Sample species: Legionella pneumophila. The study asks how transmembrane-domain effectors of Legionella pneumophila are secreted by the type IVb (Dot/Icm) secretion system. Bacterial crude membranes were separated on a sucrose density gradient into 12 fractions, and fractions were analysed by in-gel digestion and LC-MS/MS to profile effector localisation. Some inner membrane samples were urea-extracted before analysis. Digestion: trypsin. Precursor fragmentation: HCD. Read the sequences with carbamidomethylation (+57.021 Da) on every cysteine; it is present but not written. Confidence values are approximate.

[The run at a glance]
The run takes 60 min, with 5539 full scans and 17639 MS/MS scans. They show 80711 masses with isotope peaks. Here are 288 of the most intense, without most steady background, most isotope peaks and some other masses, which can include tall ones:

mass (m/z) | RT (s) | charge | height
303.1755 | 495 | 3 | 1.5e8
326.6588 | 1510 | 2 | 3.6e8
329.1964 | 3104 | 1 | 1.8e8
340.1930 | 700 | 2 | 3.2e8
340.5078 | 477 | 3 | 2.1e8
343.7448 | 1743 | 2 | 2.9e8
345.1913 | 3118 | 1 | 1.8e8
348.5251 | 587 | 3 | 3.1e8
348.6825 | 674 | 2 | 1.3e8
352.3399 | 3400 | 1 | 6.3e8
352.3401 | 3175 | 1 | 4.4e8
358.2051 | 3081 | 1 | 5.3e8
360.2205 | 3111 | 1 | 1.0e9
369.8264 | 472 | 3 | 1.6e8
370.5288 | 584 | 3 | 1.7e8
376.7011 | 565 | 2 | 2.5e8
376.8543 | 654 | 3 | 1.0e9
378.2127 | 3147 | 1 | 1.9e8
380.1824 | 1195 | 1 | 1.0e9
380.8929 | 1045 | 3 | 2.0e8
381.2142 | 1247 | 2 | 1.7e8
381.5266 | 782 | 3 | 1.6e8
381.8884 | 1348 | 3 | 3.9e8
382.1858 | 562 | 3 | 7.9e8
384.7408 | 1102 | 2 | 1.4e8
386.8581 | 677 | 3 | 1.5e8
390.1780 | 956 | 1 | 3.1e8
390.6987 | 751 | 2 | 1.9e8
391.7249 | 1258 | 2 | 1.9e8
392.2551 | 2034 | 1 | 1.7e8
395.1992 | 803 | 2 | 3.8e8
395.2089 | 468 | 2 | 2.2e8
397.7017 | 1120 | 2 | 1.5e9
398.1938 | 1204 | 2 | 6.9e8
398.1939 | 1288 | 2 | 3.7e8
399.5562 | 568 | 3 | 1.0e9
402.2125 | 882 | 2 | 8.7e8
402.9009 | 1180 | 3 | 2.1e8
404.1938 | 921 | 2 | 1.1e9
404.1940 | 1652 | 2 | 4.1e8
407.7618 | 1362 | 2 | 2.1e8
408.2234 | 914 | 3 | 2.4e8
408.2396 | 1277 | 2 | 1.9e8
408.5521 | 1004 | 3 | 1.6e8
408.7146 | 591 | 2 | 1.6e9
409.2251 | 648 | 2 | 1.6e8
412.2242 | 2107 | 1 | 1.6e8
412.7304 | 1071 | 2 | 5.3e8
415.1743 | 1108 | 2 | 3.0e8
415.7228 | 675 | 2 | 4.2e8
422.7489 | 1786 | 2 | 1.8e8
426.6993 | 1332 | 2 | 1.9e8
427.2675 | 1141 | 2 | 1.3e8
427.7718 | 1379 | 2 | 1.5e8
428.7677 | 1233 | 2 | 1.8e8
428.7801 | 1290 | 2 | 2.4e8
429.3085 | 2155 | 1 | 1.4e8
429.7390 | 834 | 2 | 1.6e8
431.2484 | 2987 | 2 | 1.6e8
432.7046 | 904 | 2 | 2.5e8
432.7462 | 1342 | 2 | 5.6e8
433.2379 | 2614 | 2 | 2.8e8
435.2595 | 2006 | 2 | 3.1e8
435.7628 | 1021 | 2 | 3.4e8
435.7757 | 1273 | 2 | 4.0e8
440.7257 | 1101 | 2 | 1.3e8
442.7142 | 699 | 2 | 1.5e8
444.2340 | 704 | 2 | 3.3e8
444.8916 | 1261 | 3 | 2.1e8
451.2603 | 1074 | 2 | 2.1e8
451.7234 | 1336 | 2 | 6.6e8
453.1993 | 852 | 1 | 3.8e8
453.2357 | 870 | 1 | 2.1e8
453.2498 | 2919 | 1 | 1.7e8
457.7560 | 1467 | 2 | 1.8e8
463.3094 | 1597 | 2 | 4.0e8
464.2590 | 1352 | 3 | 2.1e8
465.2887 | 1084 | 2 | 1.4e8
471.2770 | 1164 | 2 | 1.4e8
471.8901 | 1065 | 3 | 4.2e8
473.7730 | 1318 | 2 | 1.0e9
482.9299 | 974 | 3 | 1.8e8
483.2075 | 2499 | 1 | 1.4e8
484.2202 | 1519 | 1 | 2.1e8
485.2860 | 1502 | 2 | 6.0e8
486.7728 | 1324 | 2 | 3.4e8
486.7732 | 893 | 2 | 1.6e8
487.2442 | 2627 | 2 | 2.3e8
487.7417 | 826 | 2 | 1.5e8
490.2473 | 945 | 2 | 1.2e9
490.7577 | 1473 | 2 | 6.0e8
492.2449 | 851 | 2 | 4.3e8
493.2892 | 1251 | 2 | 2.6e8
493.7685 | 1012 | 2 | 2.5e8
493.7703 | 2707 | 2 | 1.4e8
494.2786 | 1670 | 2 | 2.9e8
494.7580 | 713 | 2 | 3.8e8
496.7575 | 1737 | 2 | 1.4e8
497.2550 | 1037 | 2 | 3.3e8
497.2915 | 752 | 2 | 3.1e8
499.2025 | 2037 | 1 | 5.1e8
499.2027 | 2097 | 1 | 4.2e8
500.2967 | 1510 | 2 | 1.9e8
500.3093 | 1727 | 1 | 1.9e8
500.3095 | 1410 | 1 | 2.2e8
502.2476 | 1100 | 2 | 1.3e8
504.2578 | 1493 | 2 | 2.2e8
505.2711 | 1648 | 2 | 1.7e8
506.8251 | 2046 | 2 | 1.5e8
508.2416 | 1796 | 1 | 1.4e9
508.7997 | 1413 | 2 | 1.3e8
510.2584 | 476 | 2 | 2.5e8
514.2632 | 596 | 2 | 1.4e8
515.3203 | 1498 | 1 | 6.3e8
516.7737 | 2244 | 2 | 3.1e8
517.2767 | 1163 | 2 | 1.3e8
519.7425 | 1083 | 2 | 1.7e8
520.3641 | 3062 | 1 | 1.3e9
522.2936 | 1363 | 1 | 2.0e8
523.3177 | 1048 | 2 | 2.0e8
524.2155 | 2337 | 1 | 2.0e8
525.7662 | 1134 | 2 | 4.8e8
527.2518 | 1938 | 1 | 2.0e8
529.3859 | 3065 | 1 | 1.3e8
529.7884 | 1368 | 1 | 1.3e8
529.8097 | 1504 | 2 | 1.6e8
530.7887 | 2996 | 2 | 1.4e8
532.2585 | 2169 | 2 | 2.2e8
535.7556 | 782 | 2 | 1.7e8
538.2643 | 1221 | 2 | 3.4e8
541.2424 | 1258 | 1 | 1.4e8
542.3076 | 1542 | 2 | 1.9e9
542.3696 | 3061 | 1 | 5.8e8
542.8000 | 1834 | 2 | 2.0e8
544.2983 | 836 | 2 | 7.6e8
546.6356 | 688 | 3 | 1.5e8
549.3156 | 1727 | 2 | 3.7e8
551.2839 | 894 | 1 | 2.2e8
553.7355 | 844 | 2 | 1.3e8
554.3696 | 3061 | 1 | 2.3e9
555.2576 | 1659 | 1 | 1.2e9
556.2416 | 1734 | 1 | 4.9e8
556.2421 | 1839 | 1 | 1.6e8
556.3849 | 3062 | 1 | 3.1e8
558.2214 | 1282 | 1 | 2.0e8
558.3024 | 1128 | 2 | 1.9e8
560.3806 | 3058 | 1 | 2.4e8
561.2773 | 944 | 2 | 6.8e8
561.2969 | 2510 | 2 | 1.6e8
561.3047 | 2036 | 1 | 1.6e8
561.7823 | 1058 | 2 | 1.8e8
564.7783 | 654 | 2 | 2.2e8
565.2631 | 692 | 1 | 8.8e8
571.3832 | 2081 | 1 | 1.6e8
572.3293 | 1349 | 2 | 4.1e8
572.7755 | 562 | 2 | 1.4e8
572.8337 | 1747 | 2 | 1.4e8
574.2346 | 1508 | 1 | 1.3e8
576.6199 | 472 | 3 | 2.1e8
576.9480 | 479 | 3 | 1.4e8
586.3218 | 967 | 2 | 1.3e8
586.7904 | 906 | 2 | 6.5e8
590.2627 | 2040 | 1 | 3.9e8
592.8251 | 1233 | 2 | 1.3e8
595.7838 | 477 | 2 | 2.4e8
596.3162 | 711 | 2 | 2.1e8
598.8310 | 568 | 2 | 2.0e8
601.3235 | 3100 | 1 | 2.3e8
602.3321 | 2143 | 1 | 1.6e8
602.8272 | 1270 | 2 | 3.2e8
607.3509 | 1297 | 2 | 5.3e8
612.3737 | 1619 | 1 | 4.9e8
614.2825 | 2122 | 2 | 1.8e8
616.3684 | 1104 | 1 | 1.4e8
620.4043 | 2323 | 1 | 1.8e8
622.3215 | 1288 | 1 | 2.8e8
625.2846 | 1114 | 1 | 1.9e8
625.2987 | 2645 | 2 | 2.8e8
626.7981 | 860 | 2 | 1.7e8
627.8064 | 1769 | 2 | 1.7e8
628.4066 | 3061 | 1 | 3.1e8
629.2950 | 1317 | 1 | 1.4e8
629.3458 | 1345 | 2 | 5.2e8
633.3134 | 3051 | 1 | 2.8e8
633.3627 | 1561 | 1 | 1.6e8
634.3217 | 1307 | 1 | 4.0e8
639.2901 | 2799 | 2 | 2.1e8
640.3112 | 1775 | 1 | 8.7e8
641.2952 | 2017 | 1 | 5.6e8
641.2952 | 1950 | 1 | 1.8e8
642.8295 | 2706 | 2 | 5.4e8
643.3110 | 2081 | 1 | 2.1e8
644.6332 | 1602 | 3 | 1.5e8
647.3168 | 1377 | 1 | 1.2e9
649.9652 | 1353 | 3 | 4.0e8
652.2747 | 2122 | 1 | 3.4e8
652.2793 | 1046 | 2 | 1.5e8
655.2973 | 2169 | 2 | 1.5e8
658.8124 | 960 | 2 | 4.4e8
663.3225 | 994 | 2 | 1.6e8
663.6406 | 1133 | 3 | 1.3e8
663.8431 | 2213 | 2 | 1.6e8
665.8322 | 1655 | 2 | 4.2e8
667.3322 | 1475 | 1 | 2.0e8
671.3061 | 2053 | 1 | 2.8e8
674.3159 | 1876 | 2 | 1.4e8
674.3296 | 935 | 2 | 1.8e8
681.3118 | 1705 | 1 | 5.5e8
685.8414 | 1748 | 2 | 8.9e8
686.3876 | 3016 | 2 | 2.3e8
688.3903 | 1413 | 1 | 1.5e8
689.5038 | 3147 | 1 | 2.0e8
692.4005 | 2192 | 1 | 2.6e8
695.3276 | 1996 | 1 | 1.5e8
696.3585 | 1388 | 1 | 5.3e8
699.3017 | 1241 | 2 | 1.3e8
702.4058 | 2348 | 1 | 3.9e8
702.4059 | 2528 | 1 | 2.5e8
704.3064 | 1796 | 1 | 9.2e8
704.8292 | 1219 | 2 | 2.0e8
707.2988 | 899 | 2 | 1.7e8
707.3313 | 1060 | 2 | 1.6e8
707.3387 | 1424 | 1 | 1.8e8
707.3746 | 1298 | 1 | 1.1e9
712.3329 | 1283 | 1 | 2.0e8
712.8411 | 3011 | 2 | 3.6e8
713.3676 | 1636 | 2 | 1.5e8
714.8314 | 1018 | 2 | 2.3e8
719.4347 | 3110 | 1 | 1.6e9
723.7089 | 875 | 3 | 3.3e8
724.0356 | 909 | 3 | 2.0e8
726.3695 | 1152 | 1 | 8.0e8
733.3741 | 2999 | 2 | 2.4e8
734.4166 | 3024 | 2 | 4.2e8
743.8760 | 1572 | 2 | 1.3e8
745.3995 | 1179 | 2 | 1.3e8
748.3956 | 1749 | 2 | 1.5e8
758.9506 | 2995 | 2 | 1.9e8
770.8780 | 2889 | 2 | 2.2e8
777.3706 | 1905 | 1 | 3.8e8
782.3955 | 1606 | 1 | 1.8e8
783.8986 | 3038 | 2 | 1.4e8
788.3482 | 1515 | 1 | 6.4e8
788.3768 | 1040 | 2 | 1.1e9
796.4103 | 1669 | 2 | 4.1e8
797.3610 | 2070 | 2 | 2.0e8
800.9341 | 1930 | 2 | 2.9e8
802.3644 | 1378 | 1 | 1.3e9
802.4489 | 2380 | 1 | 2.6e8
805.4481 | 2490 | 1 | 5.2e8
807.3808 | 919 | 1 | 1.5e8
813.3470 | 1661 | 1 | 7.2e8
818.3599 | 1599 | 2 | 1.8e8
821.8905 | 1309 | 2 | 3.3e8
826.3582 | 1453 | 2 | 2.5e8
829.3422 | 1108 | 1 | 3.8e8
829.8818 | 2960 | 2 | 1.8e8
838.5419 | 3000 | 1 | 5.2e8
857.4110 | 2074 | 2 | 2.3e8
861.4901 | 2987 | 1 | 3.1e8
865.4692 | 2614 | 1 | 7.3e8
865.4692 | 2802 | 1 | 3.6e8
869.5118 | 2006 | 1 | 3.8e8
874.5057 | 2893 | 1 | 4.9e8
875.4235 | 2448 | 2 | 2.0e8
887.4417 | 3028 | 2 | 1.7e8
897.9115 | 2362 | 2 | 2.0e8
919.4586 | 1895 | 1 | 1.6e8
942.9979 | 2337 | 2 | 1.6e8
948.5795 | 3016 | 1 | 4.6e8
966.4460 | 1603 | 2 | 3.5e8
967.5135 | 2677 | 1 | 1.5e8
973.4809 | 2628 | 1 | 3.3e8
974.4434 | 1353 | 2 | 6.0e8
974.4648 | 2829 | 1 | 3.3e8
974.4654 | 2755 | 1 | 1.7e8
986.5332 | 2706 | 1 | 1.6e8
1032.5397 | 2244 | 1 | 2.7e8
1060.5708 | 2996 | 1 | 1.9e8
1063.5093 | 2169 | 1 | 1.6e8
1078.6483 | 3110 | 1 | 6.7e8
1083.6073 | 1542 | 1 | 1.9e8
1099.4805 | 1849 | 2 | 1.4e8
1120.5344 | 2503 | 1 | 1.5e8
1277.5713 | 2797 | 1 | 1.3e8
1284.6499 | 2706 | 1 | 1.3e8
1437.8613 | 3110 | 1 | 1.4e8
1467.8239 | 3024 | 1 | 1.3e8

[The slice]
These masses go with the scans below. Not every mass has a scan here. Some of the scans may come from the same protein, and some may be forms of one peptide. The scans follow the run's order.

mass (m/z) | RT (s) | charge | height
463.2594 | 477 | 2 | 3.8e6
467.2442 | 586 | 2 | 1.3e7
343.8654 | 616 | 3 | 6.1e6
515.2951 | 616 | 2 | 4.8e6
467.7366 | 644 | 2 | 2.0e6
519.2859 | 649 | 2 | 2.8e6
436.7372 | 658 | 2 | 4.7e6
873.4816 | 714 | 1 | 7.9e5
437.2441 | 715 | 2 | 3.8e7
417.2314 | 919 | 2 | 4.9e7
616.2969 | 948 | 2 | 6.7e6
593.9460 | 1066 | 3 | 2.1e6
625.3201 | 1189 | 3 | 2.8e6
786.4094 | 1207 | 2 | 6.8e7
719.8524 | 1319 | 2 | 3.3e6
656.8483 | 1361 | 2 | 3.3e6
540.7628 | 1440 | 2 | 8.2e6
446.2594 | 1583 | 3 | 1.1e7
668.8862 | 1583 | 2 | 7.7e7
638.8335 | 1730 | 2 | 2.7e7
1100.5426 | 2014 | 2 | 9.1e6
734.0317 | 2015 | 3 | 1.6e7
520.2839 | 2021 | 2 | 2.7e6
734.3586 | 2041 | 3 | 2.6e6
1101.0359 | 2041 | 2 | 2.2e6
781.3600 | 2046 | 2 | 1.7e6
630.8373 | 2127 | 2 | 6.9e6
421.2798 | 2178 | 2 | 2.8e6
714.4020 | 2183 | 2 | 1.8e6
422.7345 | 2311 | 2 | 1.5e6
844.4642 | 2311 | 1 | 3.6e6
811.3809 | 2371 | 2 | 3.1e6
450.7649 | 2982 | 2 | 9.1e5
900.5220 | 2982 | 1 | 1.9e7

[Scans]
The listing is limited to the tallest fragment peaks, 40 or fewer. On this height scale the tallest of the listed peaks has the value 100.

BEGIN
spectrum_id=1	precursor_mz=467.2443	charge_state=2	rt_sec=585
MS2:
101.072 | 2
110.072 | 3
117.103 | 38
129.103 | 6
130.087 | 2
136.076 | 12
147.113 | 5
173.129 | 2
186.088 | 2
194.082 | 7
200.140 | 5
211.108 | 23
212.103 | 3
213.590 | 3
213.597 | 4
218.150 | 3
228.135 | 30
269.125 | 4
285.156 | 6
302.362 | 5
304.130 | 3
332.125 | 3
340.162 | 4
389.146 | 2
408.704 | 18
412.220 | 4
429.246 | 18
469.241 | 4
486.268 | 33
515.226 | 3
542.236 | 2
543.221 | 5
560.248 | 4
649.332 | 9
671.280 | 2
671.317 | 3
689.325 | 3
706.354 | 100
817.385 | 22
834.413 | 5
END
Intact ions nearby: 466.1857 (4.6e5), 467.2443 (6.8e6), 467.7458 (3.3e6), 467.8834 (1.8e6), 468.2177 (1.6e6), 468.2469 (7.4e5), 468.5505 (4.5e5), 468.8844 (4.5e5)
Best hit: VQGYGPNAK
P(correct): 0.99
Labelled peaks: 101.07 Q immonium, 129.10 y1-H2O, 130.09 y1-NH3, 136.08 Y immonium, 147.11 y1, 186.09 QG internal, 200.14 a2, 211.11 b2-NH3, 212.10 PN internal, 218.15 y2, 228.14 b2, 269.13 GPN internal, 285.16 b3, 340.16 GPNA internal, 412.22 y4-NH3, 429.25 y4, 469.24 y5-NH3, 486.27 y5, 649.33 y6, 689.33 y7-NH3, 706.35 y7, 817.39 y8-NH3, 834.41 y8

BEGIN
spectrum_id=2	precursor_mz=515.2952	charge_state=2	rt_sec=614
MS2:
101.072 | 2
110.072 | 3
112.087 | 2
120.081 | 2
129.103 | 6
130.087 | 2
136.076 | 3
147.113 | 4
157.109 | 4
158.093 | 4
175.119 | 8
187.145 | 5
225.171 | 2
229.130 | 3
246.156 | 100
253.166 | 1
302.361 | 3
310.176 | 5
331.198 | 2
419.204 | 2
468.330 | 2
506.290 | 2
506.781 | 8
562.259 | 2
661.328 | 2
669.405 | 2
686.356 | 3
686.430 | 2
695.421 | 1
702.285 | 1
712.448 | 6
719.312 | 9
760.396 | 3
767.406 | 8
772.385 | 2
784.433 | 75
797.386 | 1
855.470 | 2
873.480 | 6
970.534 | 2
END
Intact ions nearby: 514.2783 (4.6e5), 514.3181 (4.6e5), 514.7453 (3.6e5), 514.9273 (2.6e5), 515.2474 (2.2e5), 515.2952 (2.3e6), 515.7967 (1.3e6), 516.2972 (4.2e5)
Best hit: RLVVSGGDAR
P(correct): 0.99
Labelled peaks: 112.09 R-NH3 immonium, 157.11 y1-H2O, 158.09 y1-NH3, 175.12 y1, 229.13 y2-NH3, 246.16 y2, 253.17 b2-NH3, 468.33 b4, 506.29 p-H2O++, 506.78 p-NH3++, 562.26 y6, 661.33 y7, 669.41 b7, 760.40 y8, 767.41 b8-NH3, 784.43 b8, 855.47 b9, 873.48 y9

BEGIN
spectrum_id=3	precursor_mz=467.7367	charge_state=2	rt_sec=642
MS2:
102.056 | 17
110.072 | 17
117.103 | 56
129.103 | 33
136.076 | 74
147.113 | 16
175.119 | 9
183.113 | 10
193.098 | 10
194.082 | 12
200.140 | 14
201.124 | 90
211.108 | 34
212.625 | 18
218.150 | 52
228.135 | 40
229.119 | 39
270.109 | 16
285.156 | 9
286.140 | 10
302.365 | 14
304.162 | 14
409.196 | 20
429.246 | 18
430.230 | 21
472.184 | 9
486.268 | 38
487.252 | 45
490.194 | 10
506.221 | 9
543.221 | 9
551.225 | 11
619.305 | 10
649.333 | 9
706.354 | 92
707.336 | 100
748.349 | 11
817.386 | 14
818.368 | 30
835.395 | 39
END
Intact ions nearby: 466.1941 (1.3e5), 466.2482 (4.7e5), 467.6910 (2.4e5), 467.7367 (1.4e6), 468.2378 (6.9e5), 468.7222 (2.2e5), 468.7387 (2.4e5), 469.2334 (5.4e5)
Compared with scan 1, this peptide measures about 0.98 Da heavier. The peaks in common include that scan's b2, b3, y1 and y2. Moved by the same mass: scan 1's y4 to 430.23, y5 to 487.25, y7 to 707.34, y8 to 835.40.
Best hit: VQGYGPN[Deamidated]AK
P(correct): 0.80
Also possible: VQ[Deamidated]GYGPNAK (0.15)
Labelled peaks for the first candidate: 129.10 y1-H2O, 136.08 Y immonium, 147.11 y1, 200.14 a2, 201.12 y2-NH3, 211.11 b2-NH3, 218.15 y2, 228.14 b2, 270.11 GPN[Deamidated] internal, 285.16 b3, 430.23 y4, 487.25 y5, 707.34 y7, 818.37 y8-NH3, 835.40 y8

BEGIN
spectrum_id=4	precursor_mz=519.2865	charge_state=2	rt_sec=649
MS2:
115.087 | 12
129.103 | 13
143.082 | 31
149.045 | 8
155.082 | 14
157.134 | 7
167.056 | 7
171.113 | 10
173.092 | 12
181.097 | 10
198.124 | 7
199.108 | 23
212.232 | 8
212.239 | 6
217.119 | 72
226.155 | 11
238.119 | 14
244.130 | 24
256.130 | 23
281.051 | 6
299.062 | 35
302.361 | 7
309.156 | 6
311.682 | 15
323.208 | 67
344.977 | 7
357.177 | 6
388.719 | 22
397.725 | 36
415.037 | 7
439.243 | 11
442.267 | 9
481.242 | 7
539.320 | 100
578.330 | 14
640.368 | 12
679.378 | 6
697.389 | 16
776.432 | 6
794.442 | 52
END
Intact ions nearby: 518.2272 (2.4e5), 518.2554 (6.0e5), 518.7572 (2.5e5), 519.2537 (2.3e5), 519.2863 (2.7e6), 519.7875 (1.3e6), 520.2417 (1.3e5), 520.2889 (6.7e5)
Best hit: AATPGTPPKPT
P(correct): 0.99
Labelled peaks: 115.09 a2, 143.08 b2, 155.08 PG internal, 173.09 AT internal, 199.11 y2-H2O, 217.12 y2, 226.16 PK internal, 238.12 TPG-H2O internal, 244.13 b3, 256.13 TPG internal, 311.68 y6-H2O++, 323.21 PPK internal, 357.18 TPGT internal, 388.72 y8-H2O++, 397.73 y8++, 439.24 y9-H2O++, 442.27 y4, 481.24 b6-H2O, 539.32 y5, 578.33 PGTPPK internal, 640.37 y6, 679.38 y7-H2O, 697.39 y7, 776.43 y8-H2O, 794.44 y8

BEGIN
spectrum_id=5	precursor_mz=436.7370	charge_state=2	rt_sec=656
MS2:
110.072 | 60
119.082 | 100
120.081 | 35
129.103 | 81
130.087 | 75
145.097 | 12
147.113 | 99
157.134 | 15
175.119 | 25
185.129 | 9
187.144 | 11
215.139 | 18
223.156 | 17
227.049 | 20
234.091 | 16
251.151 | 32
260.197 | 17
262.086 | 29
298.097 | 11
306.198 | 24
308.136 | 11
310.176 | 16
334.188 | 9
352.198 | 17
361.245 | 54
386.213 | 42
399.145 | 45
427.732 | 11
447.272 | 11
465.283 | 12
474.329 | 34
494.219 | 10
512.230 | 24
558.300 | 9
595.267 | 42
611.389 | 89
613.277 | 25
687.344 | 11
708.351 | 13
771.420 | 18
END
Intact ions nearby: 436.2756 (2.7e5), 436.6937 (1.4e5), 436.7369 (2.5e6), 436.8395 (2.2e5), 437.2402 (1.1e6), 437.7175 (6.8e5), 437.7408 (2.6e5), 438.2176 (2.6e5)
Best hit: TCHITIK
P(correct): 0.99
Labelled peaks: 110.07 H immonium, 129.10 y1-H2O, 130.09 y1-NH3, 147.11 y1, 187.14 IT-CO internal, 215.14 IT internal, 223.16 HI-CO internal, 234.09 a2, 251.15 HI internal, 260.20 y2, 262.09 b2, 298.10 CH internal, 306.20 y5++, 334.19 HIT-H2O internal, 352.20 HIT internal, 361.25 y3, 386.21 y6++, 399.15 b3, 427.73 p-H2O++, 465.28 HITI internal, 474.33 y4, 494.22 b4-H2O, 512.23 b4, 595.27 b5-H2O, 611.39 y5, 613.28 b5, 708.35 b6-H2O, 771.42 y6

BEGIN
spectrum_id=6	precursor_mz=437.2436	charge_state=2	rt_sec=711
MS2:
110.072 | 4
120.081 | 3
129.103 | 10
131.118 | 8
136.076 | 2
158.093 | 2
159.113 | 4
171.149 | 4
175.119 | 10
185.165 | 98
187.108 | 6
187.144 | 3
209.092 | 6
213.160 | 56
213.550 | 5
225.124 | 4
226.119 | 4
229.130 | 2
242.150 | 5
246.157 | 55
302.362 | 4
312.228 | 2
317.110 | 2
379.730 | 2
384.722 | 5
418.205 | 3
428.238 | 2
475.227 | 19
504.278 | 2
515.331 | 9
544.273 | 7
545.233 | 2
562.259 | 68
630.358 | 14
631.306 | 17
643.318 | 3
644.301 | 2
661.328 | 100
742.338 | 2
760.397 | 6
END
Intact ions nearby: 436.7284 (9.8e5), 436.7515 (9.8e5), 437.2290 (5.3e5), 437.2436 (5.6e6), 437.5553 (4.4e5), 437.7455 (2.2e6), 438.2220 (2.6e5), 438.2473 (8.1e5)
Against scan 2, this peptide measures about 156.10 Da lighter. Recurring here: that scan's y1, y2, y6, y7 and y8. Moved by the same mass: that scan's b4 to 312.23 (b3 here).
Best hit: LVVSGGDAR
P(correct): 0.99
Labelled peaks: 158.09 y1-NH3, 159.11 VS-CO internal, 175.12 y1, 185.17 a2, 187.11 VS internal, 213.16 b2, 229.13 y2-NH3, 246.16 y2, 312.23 b3, 317.11 SGGD internal, 418.21 y4, 428.24 p-H2O++, 475.23 y5, 545.23 y6-NH3, 562.26 y6, 643.32 y7-H2O, 644.30 y7-NH3, 661.33 y7, 760.40 y8

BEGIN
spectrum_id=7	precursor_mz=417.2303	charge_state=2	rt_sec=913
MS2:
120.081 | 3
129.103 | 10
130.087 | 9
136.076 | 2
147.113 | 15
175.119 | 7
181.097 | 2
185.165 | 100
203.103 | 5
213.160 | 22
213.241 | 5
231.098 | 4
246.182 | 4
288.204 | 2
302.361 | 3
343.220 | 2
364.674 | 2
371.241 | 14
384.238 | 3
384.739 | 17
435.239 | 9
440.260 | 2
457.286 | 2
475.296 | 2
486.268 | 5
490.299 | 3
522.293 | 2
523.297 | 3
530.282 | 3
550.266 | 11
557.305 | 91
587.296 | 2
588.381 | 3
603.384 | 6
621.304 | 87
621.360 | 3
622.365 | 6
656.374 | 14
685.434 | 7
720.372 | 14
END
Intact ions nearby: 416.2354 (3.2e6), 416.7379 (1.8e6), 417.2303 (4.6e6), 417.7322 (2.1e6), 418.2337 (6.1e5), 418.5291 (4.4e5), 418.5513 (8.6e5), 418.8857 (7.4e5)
Best hit: LVADM[Oxidation]IR
P(correct): 0.99
Labelled peaks: 175.12 y1, 185.17 a2, 213.16 b2, 288.20 y2, 371.24 y3-CH4SO, 435.24 y3, 486.27 y4-CH4SO, 550.27 y4, 557.31 y5-CH4SO, 621.30 y5, 656.37 y6-CH4SO, 720.37 y6

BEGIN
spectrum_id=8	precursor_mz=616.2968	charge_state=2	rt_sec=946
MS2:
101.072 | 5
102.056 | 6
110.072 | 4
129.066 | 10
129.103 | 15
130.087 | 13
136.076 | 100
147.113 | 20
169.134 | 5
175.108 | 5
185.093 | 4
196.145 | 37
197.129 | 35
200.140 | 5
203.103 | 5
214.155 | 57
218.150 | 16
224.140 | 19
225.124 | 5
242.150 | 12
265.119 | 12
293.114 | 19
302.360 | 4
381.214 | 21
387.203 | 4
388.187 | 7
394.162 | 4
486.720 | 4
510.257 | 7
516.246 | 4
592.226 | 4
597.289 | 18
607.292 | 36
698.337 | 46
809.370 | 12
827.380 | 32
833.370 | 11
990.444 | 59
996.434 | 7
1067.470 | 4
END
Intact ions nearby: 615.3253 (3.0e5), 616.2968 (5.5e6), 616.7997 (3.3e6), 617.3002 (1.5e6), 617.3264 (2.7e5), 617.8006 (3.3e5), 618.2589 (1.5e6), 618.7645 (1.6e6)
Best hit: QIYETSEYAK
P(correct): 0.99
Labelled peaks: 101.07 a1, 102.06 E immonium, 129.10 y1-H2O, 130.09 y1-NH3, 136.08 Y immonium, 147.11 y1, 200.14 y2-H2O, 214.16 a2, 218.15 y2, 224.14 b2-H2O, 225.12 b2-NH3, 242.15 b2, 265.12 YE-CO internal, 293.11 YE internal, 381.21 y3, 387.20 b3-H2O, 388.19 b3-NH3, 394.16 YET internal, 486.72 y8-H2O++, 510.26 y4, 516.25 b4-H2O, 597.29 y5, 607.29 p-H2O++, 698.34 y6, 809.37 y7-H2O, 827.38 y7, 833.37 b7-H2O, 990.44 y8, 996.43 b8-H2O, 1067.47 b9-H2O

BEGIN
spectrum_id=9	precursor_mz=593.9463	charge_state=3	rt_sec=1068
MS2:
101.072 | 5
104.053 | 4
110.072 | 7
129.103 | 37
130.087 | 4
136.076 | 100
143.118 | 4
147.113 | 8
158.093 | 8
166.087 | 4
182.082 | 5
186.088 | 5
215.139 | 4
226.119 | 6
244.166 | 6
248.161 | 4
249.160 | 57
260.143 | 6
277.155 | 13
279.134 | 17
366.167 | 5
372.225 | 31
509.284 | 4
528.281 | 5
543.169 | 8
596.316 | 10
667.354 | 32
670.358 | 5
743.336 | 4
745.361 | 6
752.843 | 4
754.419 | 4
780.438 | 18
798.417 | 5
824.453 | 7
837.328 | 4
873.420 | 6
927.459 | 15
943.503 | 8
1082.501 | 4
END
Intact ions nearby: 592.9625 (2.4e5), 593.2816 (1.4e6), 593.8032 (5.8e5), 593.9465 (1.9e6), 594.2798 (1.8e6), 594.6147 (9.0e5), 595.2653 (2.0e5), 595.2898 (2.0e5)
Best hit: YLEDSNDYIASHPQK
P(correct): 0.99
Labelled peaks: 101.07 Q immonium, 110.07 H immonium, 129.10 y1-H2O, 130.09 y1-NH3, 136.08 Y immonium, 147.11 y1, 226.12 PQ internal, 249.16 a2, 277.16 b2, 372.23 y3, 509.28 y4, 596.32 y5, 667.35 y6, 743.34 y13-H2O++, 780.44 y7, 837.33 b7, 943.50 y8

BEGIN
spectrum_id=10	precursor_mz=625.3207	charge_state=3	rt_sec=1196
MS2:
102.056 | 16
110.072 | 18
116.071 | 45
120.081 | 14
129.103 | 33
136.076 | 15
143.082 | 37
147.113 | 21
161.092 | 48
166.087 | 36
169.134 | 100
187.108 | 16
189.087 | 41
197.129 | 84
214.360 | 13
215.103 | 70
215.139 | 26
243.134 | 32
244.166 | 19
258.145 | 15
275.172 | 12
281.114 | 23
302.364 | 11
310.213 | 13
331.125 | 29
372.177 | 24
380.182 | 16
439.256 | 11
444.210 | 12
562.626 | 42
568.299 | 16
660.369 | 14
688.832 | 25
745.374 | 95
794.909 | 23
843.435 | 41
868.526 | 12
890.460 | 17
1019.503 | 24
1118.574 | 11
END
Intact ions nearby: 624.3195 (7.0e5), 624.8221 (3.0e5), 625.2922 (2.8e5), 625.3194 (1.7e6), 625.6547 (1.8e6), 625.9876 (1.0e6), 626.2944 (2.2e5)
Best hit: STPVIEEVETEKQEQK
P(correct): 0.99
Labelled peaks: 102.06 E immonium, 129.10 y1-H2O, 147.11 y1, 161.09 a2, 189.09 b2, 258.15 a3, 275.17 y2, 310.21 PVI internal, 372.18 IEE internal, 439.26 PVIE internal, 562.63 y14+++, 568.30 PVIEE internal, 660.37 y5, 688.83 y11++, 745.37 y12++, 794.91 y13++, 843.44 y14++, 890.46 y7, 1019.50 y8, 1118.57 y9

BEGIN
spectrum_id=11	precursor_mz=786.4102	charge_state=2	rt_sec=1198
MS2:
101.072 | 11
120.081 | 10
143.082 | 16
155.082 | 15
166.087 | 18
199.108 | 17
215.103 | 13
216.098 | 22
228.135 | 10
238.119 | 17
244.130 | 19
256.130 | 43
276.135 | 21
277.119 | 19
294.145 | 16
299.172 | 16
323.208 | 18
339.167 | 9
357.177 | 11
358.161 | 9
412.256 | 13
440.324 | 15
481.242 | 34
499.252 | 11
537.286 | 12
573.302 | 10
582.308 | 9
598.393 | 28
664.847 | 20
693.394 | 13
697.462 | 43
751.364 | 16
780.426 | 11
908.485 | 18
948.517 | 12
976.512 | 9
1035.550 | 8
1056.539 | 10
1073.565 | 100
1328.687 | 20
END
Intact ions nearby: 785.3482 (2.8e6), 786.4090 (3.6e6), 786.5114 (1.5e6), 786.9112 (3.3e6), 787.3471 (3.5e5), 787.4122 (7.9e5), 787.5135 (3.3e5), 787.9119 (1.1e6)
Compared with scan 4, the neutral mass is about 534.25 Da heavier. The peaks in common include that scan's b2 and b3. Moved by the same mass, divided by the ion's charge: that scan's y2 to 751.36 (y7 here), y4 to 976.51 (y9 here), y5 to 1073.57 (y10 here), y8 to 1328.69 (y13 here), y8++ to 664.85 (y13++ here).
Best hit: AATPGTPPKPTATSQF
P(correct): 0.90
Labelled peaks: 101.07 Q immonium, 120.08 F immonium, 143.08 b2, 155.08 PG internal, 166.09 y1, 199.11 TP internal, 216.10 SQ internal, 238.12 TPG-H2O internal, 244.13 b3, 256.13 TPG internal, 276.14 y2-H2O, 277.12 y2-NH3, 294.15 y2, 323.21 PPK internal, 357.18 TPGT internal, 481.24 b6-H2O, 499.25 b6, 537.29 y10++, 664.85 y13++, 751.36 y7, 976.51 y9, 1056.54 y10-NH3, 1073.57 y10, 1328.69 y13

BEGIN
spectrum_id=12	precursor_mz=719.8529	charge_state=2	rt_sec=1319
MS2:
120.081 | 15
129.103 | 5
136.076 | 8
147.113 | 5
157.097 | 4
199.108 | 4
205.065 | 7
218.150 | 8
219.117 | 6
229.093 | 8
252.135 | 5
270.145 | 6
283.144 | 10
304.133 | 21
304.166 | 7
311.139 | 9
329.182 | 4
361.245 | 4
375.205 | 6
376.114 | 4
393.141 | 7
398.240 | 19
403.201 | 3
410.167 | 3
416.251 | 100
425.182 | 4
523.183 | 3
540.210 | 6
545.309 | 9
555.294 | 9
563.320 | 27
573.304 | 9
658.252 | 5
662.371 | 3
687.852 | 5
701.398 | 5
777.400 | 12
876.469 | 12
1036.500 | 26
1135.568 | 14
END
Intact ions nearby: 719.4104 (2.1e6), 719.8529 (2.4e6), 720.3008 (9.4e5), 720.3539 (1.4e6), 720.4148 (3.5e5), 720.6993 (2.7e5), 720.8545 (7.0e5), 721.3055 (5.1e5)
Best hit: VGM[Oxidation]VCVDEATTLK
P(correct): 0.99
Labelled peaks: 129.10 a2, 147.11 y1, 157.10 b2, 304.13 b3, 361.25 y3, 375.21 a4, 403.20 b4, 662.37 y6, 687.85 p-CH4SO++, 777.40 y7, 876.47 y8, 1036.50 y9, 1135.57 y10

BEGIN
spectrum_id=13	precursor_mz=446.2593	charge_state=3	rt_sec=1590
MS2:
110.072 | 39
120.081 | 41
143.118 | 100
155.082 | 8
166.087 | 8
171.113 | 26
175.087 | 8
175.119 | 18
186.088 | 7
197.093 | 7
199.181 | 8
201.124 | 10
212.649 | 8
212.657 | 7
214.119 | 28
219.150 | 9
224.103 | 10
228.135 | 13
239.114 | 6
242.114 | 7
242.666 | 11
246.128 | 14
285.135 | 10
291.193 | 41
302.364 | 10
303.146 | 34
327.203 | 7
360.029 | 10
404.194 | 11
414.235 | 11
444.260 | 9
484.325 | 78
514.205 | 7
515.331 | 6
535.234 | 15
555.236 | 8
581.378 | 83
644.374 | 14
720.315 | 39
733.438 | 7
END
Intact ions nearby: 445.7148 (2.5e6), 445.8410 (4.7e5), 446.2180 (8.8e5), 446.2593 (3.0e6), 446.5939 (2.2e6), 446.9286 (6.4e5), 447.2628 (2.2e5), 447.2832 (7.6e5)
Best hit: VNLSPGSTPPVIR
P(correct): 0.99
Labelled peaks: 175.12 y1, 197.09 b2-NH3, 214.12 b2, 224.10 SPG-H2O internal, 242.11 SPG internal, 242.67 y4++, 291.19 y5++, 327.20 b3, 414.24 b4, 484.33 y4, 581.38 y5

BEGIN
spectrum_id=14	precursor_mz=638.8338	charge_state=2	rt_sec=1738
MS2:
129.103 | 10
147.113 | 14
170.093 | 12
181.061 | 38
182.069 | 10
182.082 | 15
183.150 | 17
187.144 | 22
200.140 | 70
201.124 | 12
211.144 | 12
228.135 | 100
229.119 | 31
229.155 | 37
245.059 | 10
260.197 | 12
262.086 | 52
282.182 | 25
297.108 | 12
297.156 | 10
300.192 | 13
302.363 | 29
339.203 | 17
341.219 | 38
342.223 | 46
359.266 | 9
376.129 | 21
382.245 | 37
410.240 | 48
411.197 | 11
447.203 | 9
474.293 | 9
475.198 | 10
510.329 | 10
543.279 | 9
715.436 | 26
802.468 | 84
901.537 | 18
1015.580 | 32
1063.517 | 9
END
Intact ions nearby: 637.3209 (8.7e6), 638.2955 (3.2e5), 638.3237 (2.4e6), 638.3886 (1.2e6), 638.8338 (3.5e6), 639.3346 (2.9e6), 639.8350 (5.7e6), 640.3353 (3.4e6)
Best hit: NM[Oxidation]NVSGALDVLK
P(correct): 0.99
Labelled peaks: 129.10 y1-H2O, 147.11 y1, 245.06 b2-NH3, 260.20 y2, 262.09 b2, 359.27 y3, 376.13 b3, 411.20 b4-CH4SO, 447.20 a4, 474.29 y4, 475.20 b4, 715.44 y7, 802.47 y8, 901.54 y9, 1015.58 y10

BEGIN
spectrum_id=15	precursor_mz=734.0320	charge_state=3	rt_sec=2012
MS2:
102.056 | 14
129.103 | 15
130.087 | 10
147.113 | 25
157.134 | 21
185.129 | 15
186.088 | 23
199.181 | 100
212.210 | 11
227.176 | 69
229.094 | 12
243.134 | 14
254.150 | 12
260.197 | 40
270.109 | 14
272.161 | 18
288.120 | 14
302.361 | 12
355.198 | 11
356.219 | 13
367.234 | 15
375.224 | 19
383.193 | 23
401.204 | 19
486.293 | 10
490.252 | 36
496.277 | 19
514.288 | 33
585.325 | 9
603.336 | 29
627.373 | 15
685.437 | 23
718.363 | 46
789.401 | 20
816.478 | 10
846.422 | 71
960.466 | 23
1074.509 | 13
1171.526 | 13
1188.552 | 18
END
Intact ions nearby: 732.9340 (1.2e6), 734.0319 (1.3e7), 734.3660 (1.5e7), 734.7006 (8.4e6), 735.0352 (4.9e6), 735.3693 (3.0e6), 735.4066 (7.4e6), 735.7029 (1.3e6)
Best hit: LLESAIANAENNNGADIDDLK
P(correct): 0.99
Labelled peaks: 102.06 E immonium, 129.10 y1-H2O, 130.09 y1-NH3, 147.11 y1, 157.13 AI-CO internal, 185.13 AI internal, 186.09 AN internal, 199.18 a2, 227.18 b2, 229.09 NN internal, 243.13 LE internal, 254.15 SAI-H2O internal, 260.20 y2, 270.11 ESA-H2O internal, 272.16 SAI internal, 288.12 ESA internal, 356.22 b3, 375.22 y3, 401.20 LESA internal, 486.29 a5, 490.25 y4, 496.28 b5-H2O, 514.29 b5, 585.33 y5-H2O, 603.34 y5, 627.37 b6, 718.36 y6, 789.40 y7, 846.42 y8, 960.47 y9, 1074.51 y10, 1171.53 y11-NH3, 1188.55 y11

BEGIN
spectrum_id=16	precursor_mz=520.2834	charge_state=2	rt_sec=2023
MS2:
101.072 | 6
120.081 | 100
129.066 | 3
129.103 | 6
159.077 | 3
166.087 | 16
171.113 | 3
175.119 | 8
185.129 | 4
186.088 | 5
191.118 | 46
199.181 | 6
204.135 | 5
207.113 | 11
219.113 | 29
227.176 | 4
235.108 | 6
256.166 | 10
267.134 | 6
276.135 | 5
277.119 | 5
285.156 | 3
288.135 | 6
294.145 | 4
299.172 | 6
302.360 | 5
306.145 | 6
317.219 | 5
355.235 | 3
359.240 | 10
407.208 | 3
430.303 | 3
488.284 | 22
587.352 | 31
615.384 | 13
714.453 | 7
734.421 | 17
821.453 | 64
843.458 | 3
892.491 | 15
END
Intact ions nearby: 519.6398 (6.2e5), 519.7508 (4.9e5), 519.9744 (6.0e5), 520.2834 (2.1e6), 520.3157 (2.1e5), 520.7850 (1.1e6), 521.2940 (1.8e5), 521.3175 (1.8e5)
Best hit: FASFVEAIR
P(correct): 0.99
Labelled peaks: 120.08 F immonium, 159.08 AS internal, 175.12 y1, 185.13 AI internal, 191.12 a2, 207.11 SF-CO internal, 219.11 b2, 235.11 SF internal, 288.14 b3-H2O, 306.15 b3, 359.24 y3, 488.28 y4, 587.35 y5, 734.42 y6, 821.45 y7, 892.49 y8

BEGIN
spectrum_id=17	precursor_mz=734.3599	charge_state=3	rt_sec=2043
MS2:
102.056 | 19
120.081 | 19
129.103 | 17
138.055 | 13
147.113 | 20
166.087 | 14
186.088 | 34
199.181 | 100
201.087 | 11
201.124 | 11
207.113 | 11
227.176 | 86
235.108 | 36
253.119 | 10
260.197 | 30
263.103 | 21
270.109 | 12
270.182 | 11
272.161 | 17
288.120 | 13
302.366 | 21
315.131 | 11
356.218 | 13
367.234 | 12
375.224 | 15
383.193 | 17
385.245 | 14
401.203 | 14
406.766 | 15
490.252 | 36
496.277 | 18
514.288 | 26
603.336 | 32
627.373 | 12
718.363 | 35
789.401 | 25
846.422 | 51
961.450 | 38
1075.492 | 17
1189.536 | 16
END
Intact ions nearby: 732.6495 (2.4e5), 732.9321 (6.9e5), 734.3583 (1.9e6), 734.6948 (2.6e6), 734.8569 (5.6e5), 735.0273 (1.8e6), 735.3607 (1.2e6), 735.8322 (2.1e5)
Relative to scan 15, this peptide measures about 0.98 Da heavier. Recurring here: scan 15's y1, y2, y3, y4, y5, y6, y7 and y8. Moved by the same mass: scan 15's y9 to 961.45, y10 to 1075.49, y11 to 1189.54.
Best hit: LLESAIANAENNN[Deamidated]GADIDDLK
P(correct): 0.98
Labelled peaks: 102.06 E immonium, 129.10 y1-H2O, 147.11 y1, 186.09 AN internal, 199.18 a2, 201.09 AE internal, 227.18 b2, 260.20 y2, 270.11 ESA-H2O internal, 272.16 SAI internal, 288.12 ESA internal, 315.13 NAE internal, 356.22 b3, 375.22 y3, 401.20 LESA internal, 490.25 y4, 496.28 b5-H2O, 514.29 b5, 603.34 y5, 627.37 b6, 718.36 y6, 789.40 y7, 846.42 y8, 961.45 y9, 1075.49 y10, 1189.54 y11

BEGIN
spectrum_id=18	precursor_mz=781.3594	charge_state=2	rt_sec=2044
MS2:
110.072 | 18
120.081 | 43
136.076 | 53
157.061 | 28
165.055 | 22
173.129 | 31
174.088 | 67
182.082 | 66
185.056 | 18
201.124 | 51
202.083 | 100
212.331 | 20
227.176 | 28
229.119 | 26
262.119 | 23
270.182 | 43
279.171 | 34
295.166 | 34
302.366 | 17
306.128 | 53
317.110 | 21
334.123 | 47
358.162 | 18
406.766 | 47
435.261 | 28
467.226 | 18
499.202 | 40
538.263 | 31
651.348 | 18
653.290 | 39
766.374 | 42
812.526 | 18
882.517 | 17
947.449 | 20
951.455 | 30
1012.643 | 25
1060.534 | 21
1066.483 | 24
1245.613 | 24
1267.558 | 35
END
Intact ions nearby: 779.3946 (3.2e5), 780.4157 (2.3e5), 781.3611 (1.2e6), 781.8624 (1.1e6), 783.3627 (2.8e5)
Best hit: NSDGQLDTHLADLY
P(correct): 0.85
Labelled peaks: 110.07 H immonium, 136.08 Y immonium, 174.09 a2, 182.08 y1, 185.06 b2-NH3, 202.08 b2, 295.17 y2, 317.11 b3, 467.23 LDTH internal, 947.45 y8, 1060.53 y9, 1245.61 y11, 1267.56 b12

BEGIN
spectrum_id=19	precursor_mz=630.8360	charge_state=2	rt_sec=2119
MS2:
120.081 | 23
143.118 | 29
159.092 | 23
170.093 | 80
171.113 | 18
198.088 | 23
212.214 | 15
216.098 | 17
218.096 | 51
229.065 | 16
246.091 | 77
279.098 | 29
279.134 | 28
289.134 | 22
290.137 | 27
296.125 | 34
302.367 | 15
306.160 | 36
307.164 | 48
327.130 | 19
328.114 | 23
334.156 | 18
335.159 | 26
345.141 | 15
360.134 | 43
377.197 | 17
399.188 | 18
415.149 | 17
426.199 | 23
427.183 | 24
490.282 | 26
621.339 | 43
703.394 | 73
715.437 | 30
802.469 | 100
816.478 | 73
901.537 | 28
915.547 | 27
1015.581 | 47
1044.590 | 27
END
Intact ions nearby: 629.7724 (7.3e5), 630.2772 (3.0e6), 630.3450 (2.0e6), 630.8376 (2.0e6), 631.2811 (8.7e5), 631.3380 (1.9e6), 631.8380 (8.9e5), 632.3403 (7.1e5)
Relative to scan 14, this peptide measures about 16.00 Da lighter. Recurring here: that scan's y7, y8, y9 and y10. Shifted by that mass: scan 14's b2 to 246.09, b3 to 360.13.
Best hit: NMNVSGALDVLK
P(correct): 0.90
Labelled peaks: 198.09 SGA-H2O internal, 216.10 SGA internal, 218.10 a2, 229.07 b2-NH3, 246.09 b2, 360.13 b3, 715.44 y7, 802.47 y8, 901.54 y9, 1015.58 y10

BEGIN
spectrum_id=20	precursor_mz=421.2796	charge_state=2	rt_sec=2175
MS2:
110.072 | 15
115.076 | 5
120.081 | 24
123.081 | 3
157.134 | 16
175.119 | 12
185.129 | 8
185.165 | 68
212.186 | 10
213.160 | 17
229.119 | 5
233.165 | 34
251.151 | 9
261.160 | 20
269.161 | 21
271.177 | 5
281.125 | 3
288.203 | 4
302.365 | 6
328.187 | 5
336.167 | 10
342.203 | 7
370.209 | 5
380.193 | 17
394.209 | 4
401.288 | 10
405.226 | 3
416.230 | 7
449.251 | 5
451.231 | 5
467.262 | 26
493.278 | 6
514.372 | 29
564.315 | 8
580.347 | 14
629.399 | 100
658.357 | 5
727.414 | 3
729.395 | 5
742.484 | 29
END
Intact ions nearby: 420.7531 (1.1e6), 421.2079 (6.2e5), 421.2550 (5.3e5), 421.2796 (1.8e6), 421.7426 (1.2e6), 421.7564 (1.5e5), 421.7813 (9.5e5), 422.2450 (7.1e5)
Best hit: VLN[Deamidated]ILIR
P(correct): 0.99
Labelled peaks: 175.12 y1, 185.17 a2, 213.16 b2, 229.12 LN[Deamidated] internal, 271.18 y2-NH3, 288.20 y2, 328.19 b3, 342.20 LN[Deamidated]I internal, 401.29 y3, 514.37 y4, 629.40 y5, 742.48 y6

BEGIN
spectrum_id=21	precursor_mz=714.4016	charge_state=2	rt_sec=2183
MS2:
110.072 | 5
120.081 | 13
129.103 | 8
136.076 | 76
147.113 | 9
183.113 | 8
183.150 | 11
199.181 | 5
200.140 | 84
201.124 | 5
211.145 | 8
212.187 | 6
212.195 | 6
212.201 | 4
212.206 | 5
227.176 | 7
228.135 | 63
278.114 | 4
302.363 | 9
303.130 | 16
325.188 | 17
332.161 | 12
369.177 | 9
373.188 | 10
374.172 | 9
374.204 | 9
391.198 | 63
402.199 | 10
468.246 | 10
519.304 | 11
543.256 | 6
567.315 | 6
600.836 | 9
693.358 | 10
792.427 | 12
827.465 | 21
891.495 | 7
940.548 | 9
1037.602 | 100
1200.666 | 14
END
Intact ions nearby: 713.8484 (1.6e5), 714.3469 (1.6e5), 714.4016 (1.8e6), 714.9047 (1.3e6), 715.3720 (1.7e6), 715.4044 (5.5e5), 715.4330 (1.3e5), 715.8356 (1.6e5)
Best hit: NLYPLNPE[Methyl]QVVK
P(correct): 0.35
Labelled peaks: 129.10 y1-H2O, 136.08 Y immonium, 147.11 y1, 183.15 PL-CO internal, 200.14 a2, 211.15 PL internal, 228.14 b2, 325.19 PLN internal, 369.18 PE[Methyl]Q internal, 373.19 b3-H2O, 374.17 b3-NH3, 391.20 b3, 468.25 LNPE[Methyl] internal, 519.30 y9++, 567.32 PE[Methyl]QVV internal, 600.84 y10++, 693.36 PLNPE[Methyl]Q internal, 827.47 y7, 940.55 y8, 1037.60 y9, 1200.67 y10

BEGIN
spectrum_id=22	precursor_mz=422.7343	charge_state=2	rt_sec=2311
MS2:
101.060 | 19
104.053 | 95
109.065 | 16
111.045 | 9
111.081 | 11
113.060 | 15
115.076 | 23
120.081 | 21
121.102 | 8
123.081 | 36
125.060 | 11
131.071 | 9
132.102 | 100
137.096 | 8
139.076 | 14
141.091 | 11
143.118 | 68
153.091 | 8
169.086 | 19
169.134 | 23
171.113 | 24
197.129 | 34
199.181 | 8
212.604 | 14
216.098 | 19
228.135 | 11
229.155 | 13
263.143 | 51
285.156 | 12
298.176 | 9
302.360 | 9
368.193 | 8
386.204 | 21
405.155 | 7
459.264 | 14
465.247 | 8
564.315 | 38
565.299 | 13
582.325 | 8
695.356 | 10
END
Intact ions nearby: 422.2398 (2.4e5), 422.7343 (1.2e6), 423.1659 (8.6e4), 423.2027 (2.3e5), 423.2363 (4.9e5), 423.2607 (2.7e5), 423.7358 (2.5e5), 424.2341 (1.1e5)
Best hit: GLNTPVML
P(correct): 0.99
Labelled peaks: 104.05 M immonium, 132.10 y1, 143.12 a2, 169.13 PV-CO internal, 171.11 b2, 197.13 PV internal, 216.10 NT internal, 228.14 LN internal, 263.14 y2, 285.16 b3, 298.18 TPV internal, 368.19 b4-H2O, 386.20 b4, 459.26 y4, 465.25 b5-H2O, 564.32 b6-H2O, 565.30 b6-NH3, 582.33 b6, 695.36 b7-H2O

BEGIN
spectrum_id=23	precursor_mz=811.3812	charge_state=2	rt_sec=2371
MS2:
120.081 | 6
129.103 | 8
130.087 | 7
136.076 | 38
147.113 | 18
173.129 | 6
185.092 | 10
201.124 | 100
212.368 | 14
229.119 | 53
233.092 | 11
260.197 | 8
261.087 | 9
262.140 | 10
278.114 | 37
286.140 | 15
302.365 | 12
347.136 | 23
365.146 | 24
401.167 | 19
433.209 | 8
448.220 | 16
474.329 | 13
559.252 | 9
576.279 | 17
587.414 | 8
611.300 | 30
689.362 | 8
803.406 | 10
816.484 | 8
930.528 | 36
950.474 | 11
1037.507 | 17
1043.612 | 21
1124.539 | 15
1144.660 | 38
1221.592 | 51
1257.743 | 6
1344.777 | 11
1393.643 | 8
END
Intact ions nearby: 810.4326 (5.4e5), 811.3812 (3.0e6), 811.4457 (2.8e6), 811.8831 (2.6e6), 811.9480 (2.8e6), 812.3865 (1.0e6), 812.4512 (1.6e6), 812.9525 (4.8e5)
Best hit: DLGDPSSFNIQWDK
P(correct): 0.99
Labelled peaks: 120.08 F immonium, 129.10 y1-H2O, 130.09 y1-NH3, 147.11 y1, 185.09 PS internal, 201.12 a2, 229.12 b2, 262.14 y2, 286.14 b3, 401.17 b4, 448.22 y3, 559.25 y4-NH3, 576.28 y4, 611.30 y10++, 689.36 y5, 803.41 y6, 950.47 y7, 1037.51 y8, 1124.54 y9, 1221.59 y10, 1393.64 y12

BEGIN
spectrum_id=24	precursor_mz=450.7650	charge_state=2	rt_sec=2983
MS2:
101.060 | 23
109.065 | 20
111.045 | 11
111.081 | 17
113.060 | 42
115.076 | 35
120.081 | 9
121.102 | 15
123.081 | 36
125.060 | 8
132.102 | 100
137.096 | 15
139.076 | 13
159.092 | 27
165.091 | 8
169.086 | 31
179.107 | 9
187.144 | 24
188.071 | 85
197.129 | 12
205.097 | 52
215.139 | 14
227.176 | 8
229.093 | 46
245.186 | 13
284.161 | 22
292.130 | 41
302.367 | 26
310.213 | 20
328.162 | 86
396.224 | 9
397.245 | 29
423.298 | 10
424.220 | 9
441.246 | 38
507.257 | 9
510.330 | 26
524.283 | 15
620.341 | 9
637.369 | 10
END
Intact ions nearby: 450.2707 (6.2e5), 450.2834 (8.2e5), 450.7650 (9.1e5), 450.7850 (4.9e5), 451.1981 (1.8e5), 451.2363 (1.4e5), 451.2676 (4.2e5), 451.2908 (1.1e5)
Best hit: SPVLLVSW
P(correct): 0.99
Labelled peaks: 159.09 W immonium, 205.10 y1, 284.16 b3, 292.13 y2, 397.25 b4, 510.33 b5

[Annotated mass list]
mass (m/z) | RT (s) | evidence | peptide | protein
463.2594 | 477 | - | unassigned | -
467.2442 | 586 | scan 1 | VQGYGPNAK | Type IV secretion protein IcmK (A0AAN5T1D4)
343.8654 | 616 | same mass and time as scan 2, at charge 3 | RLVVSGGDAR | Type IV secretion protein IcmK (A0AAN5T1D4)
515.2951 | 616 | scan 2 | RLVVSGGDAR | Type IV secretion protein IcmK (A0AAN5T1D4)
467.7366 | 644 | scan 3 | VQGYGPN[Deamidated]AK (site uncertain) | Type IV secretion protein IcmK (A0AAN5T1D4)
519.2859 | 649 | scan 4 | AATPGTPPKPT | Type IV secretion protein IcmK (A0AAN5T1D4)
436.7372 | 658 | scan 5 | TCHITIK | rplV
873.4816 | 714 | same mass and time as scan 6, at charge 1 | LVVSGGDAR | Type IV secretion protein IcmK (A0AAN5T1D4)
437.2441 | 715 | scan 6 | LVVSGGDAR | Type IV secretion protein IcmK (A0AAN5T1D4)
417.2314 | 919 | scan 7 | LVADM[Oxidation]IR | rplV
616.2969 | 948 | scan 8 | QIYETSEYAK | Type IV secretion protein IcmK (A0AAN5T1D4)
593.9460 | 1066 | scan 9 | YLEDSNDYIASHPQK | sdbC
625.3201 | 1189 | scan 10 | STPVIEEVETEKQEQK | sdbC
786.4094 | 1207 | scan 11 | AATPGTPPKPTATSQF | Type IV secretion protein IcmK (A0AAN5T1D4)
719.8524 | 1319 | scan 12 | VGM[Oxidation]VCVDEATTLK | rplV
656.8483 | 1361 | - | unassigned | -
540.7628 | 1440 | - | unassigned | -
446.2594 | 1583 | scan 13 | VNLSPGSTPPVIR | Type IV secretion protein IcmK (A0AAN5T1D4)
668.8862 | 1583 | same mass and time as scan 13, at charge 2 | VNLSPGSTPPVIR | Type IV secretion protein IcmK (A0AAN5T1D4)
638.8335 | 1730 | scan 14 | NM[Oxidation]NVSGALDVLK | rplV
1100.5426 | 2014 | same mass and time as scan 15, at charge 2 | LLESAIANAENNNGADIDDLK | rplV
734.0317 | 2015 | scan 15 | LLESAIANAENNNGADIDDLK | rplV
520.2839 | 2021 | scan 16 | FASFVEAIR | sdbC
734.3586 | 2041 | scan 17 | LLESAIANAENNN[Deamidated]GADIDDLK | rplV
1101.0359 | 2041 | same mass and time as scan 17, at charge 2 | LLESAIANAENNN[Deamidated]GADIDDLK | rplV
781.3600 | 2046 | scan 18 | NSDGQLDTHLADLY | sdbC
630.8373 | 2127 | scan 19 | NMNVSGALDVLK | rplV
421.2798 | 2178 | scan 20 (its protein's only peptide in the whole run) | VLN[Deamidated]ILIR | Conjugative relaxase (A0AAN5Q5N9) (rests on one peptide)
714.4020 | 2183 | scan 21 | NLYPLNPE[Methyl]QVVK (only a guess) | Type IV secretion protein IcmK (A0AAN5T1D4), if the peptide is right
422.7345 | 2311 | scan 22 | GLNTPVML | Type IV secretion protein IcmK (A0AAN5T1D4)
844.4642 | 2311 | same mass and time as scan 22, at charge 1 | GLNTPVML | Type IV secretion protein IcmK (A0AAN5T1D4)
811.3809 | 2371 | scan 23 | DLGDPSSFNIQWDK | Type IV secretion protein IcmK (A0AAN5T1D4)
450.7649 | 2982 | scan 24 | SPVLLVSW | Type IV secretion protein IcmK (A0AAN5T1D4)
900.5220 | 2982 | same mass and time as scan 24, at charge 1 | SPVLLVSW | Type IV secretion protein IcmK (A0AAN5T1D4)

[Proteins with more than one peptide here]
- Scans 1, 2, 3, 4, 6, 8, 11, 13, 22, 23 and 24: 10 peptides of Type IV secretion protein IcmK (JBJ86_08695, A0AAN5T1D4). These scans cover residues 132-170, 195-208, 232-239, 256-264, 294-303 and 342-349 of its 361 residues. Scan 21 may belong here too.
- Scans 5, 7, 12, 14, 15, 17 and 19: 5 peptides of Large ribosomal subunit protein uL22 (rplV, Q5ZYN8). These scans cover residues 20-38, 51-84 and 101-107 of its 112 residues.
- Scans 9, 10, 16 and 18: 4 peptides of SdbC (sdbC, Q6RCR5). These scans cover residues 43-51, 331-344, 362-376 and 414-429 of its 434 residues.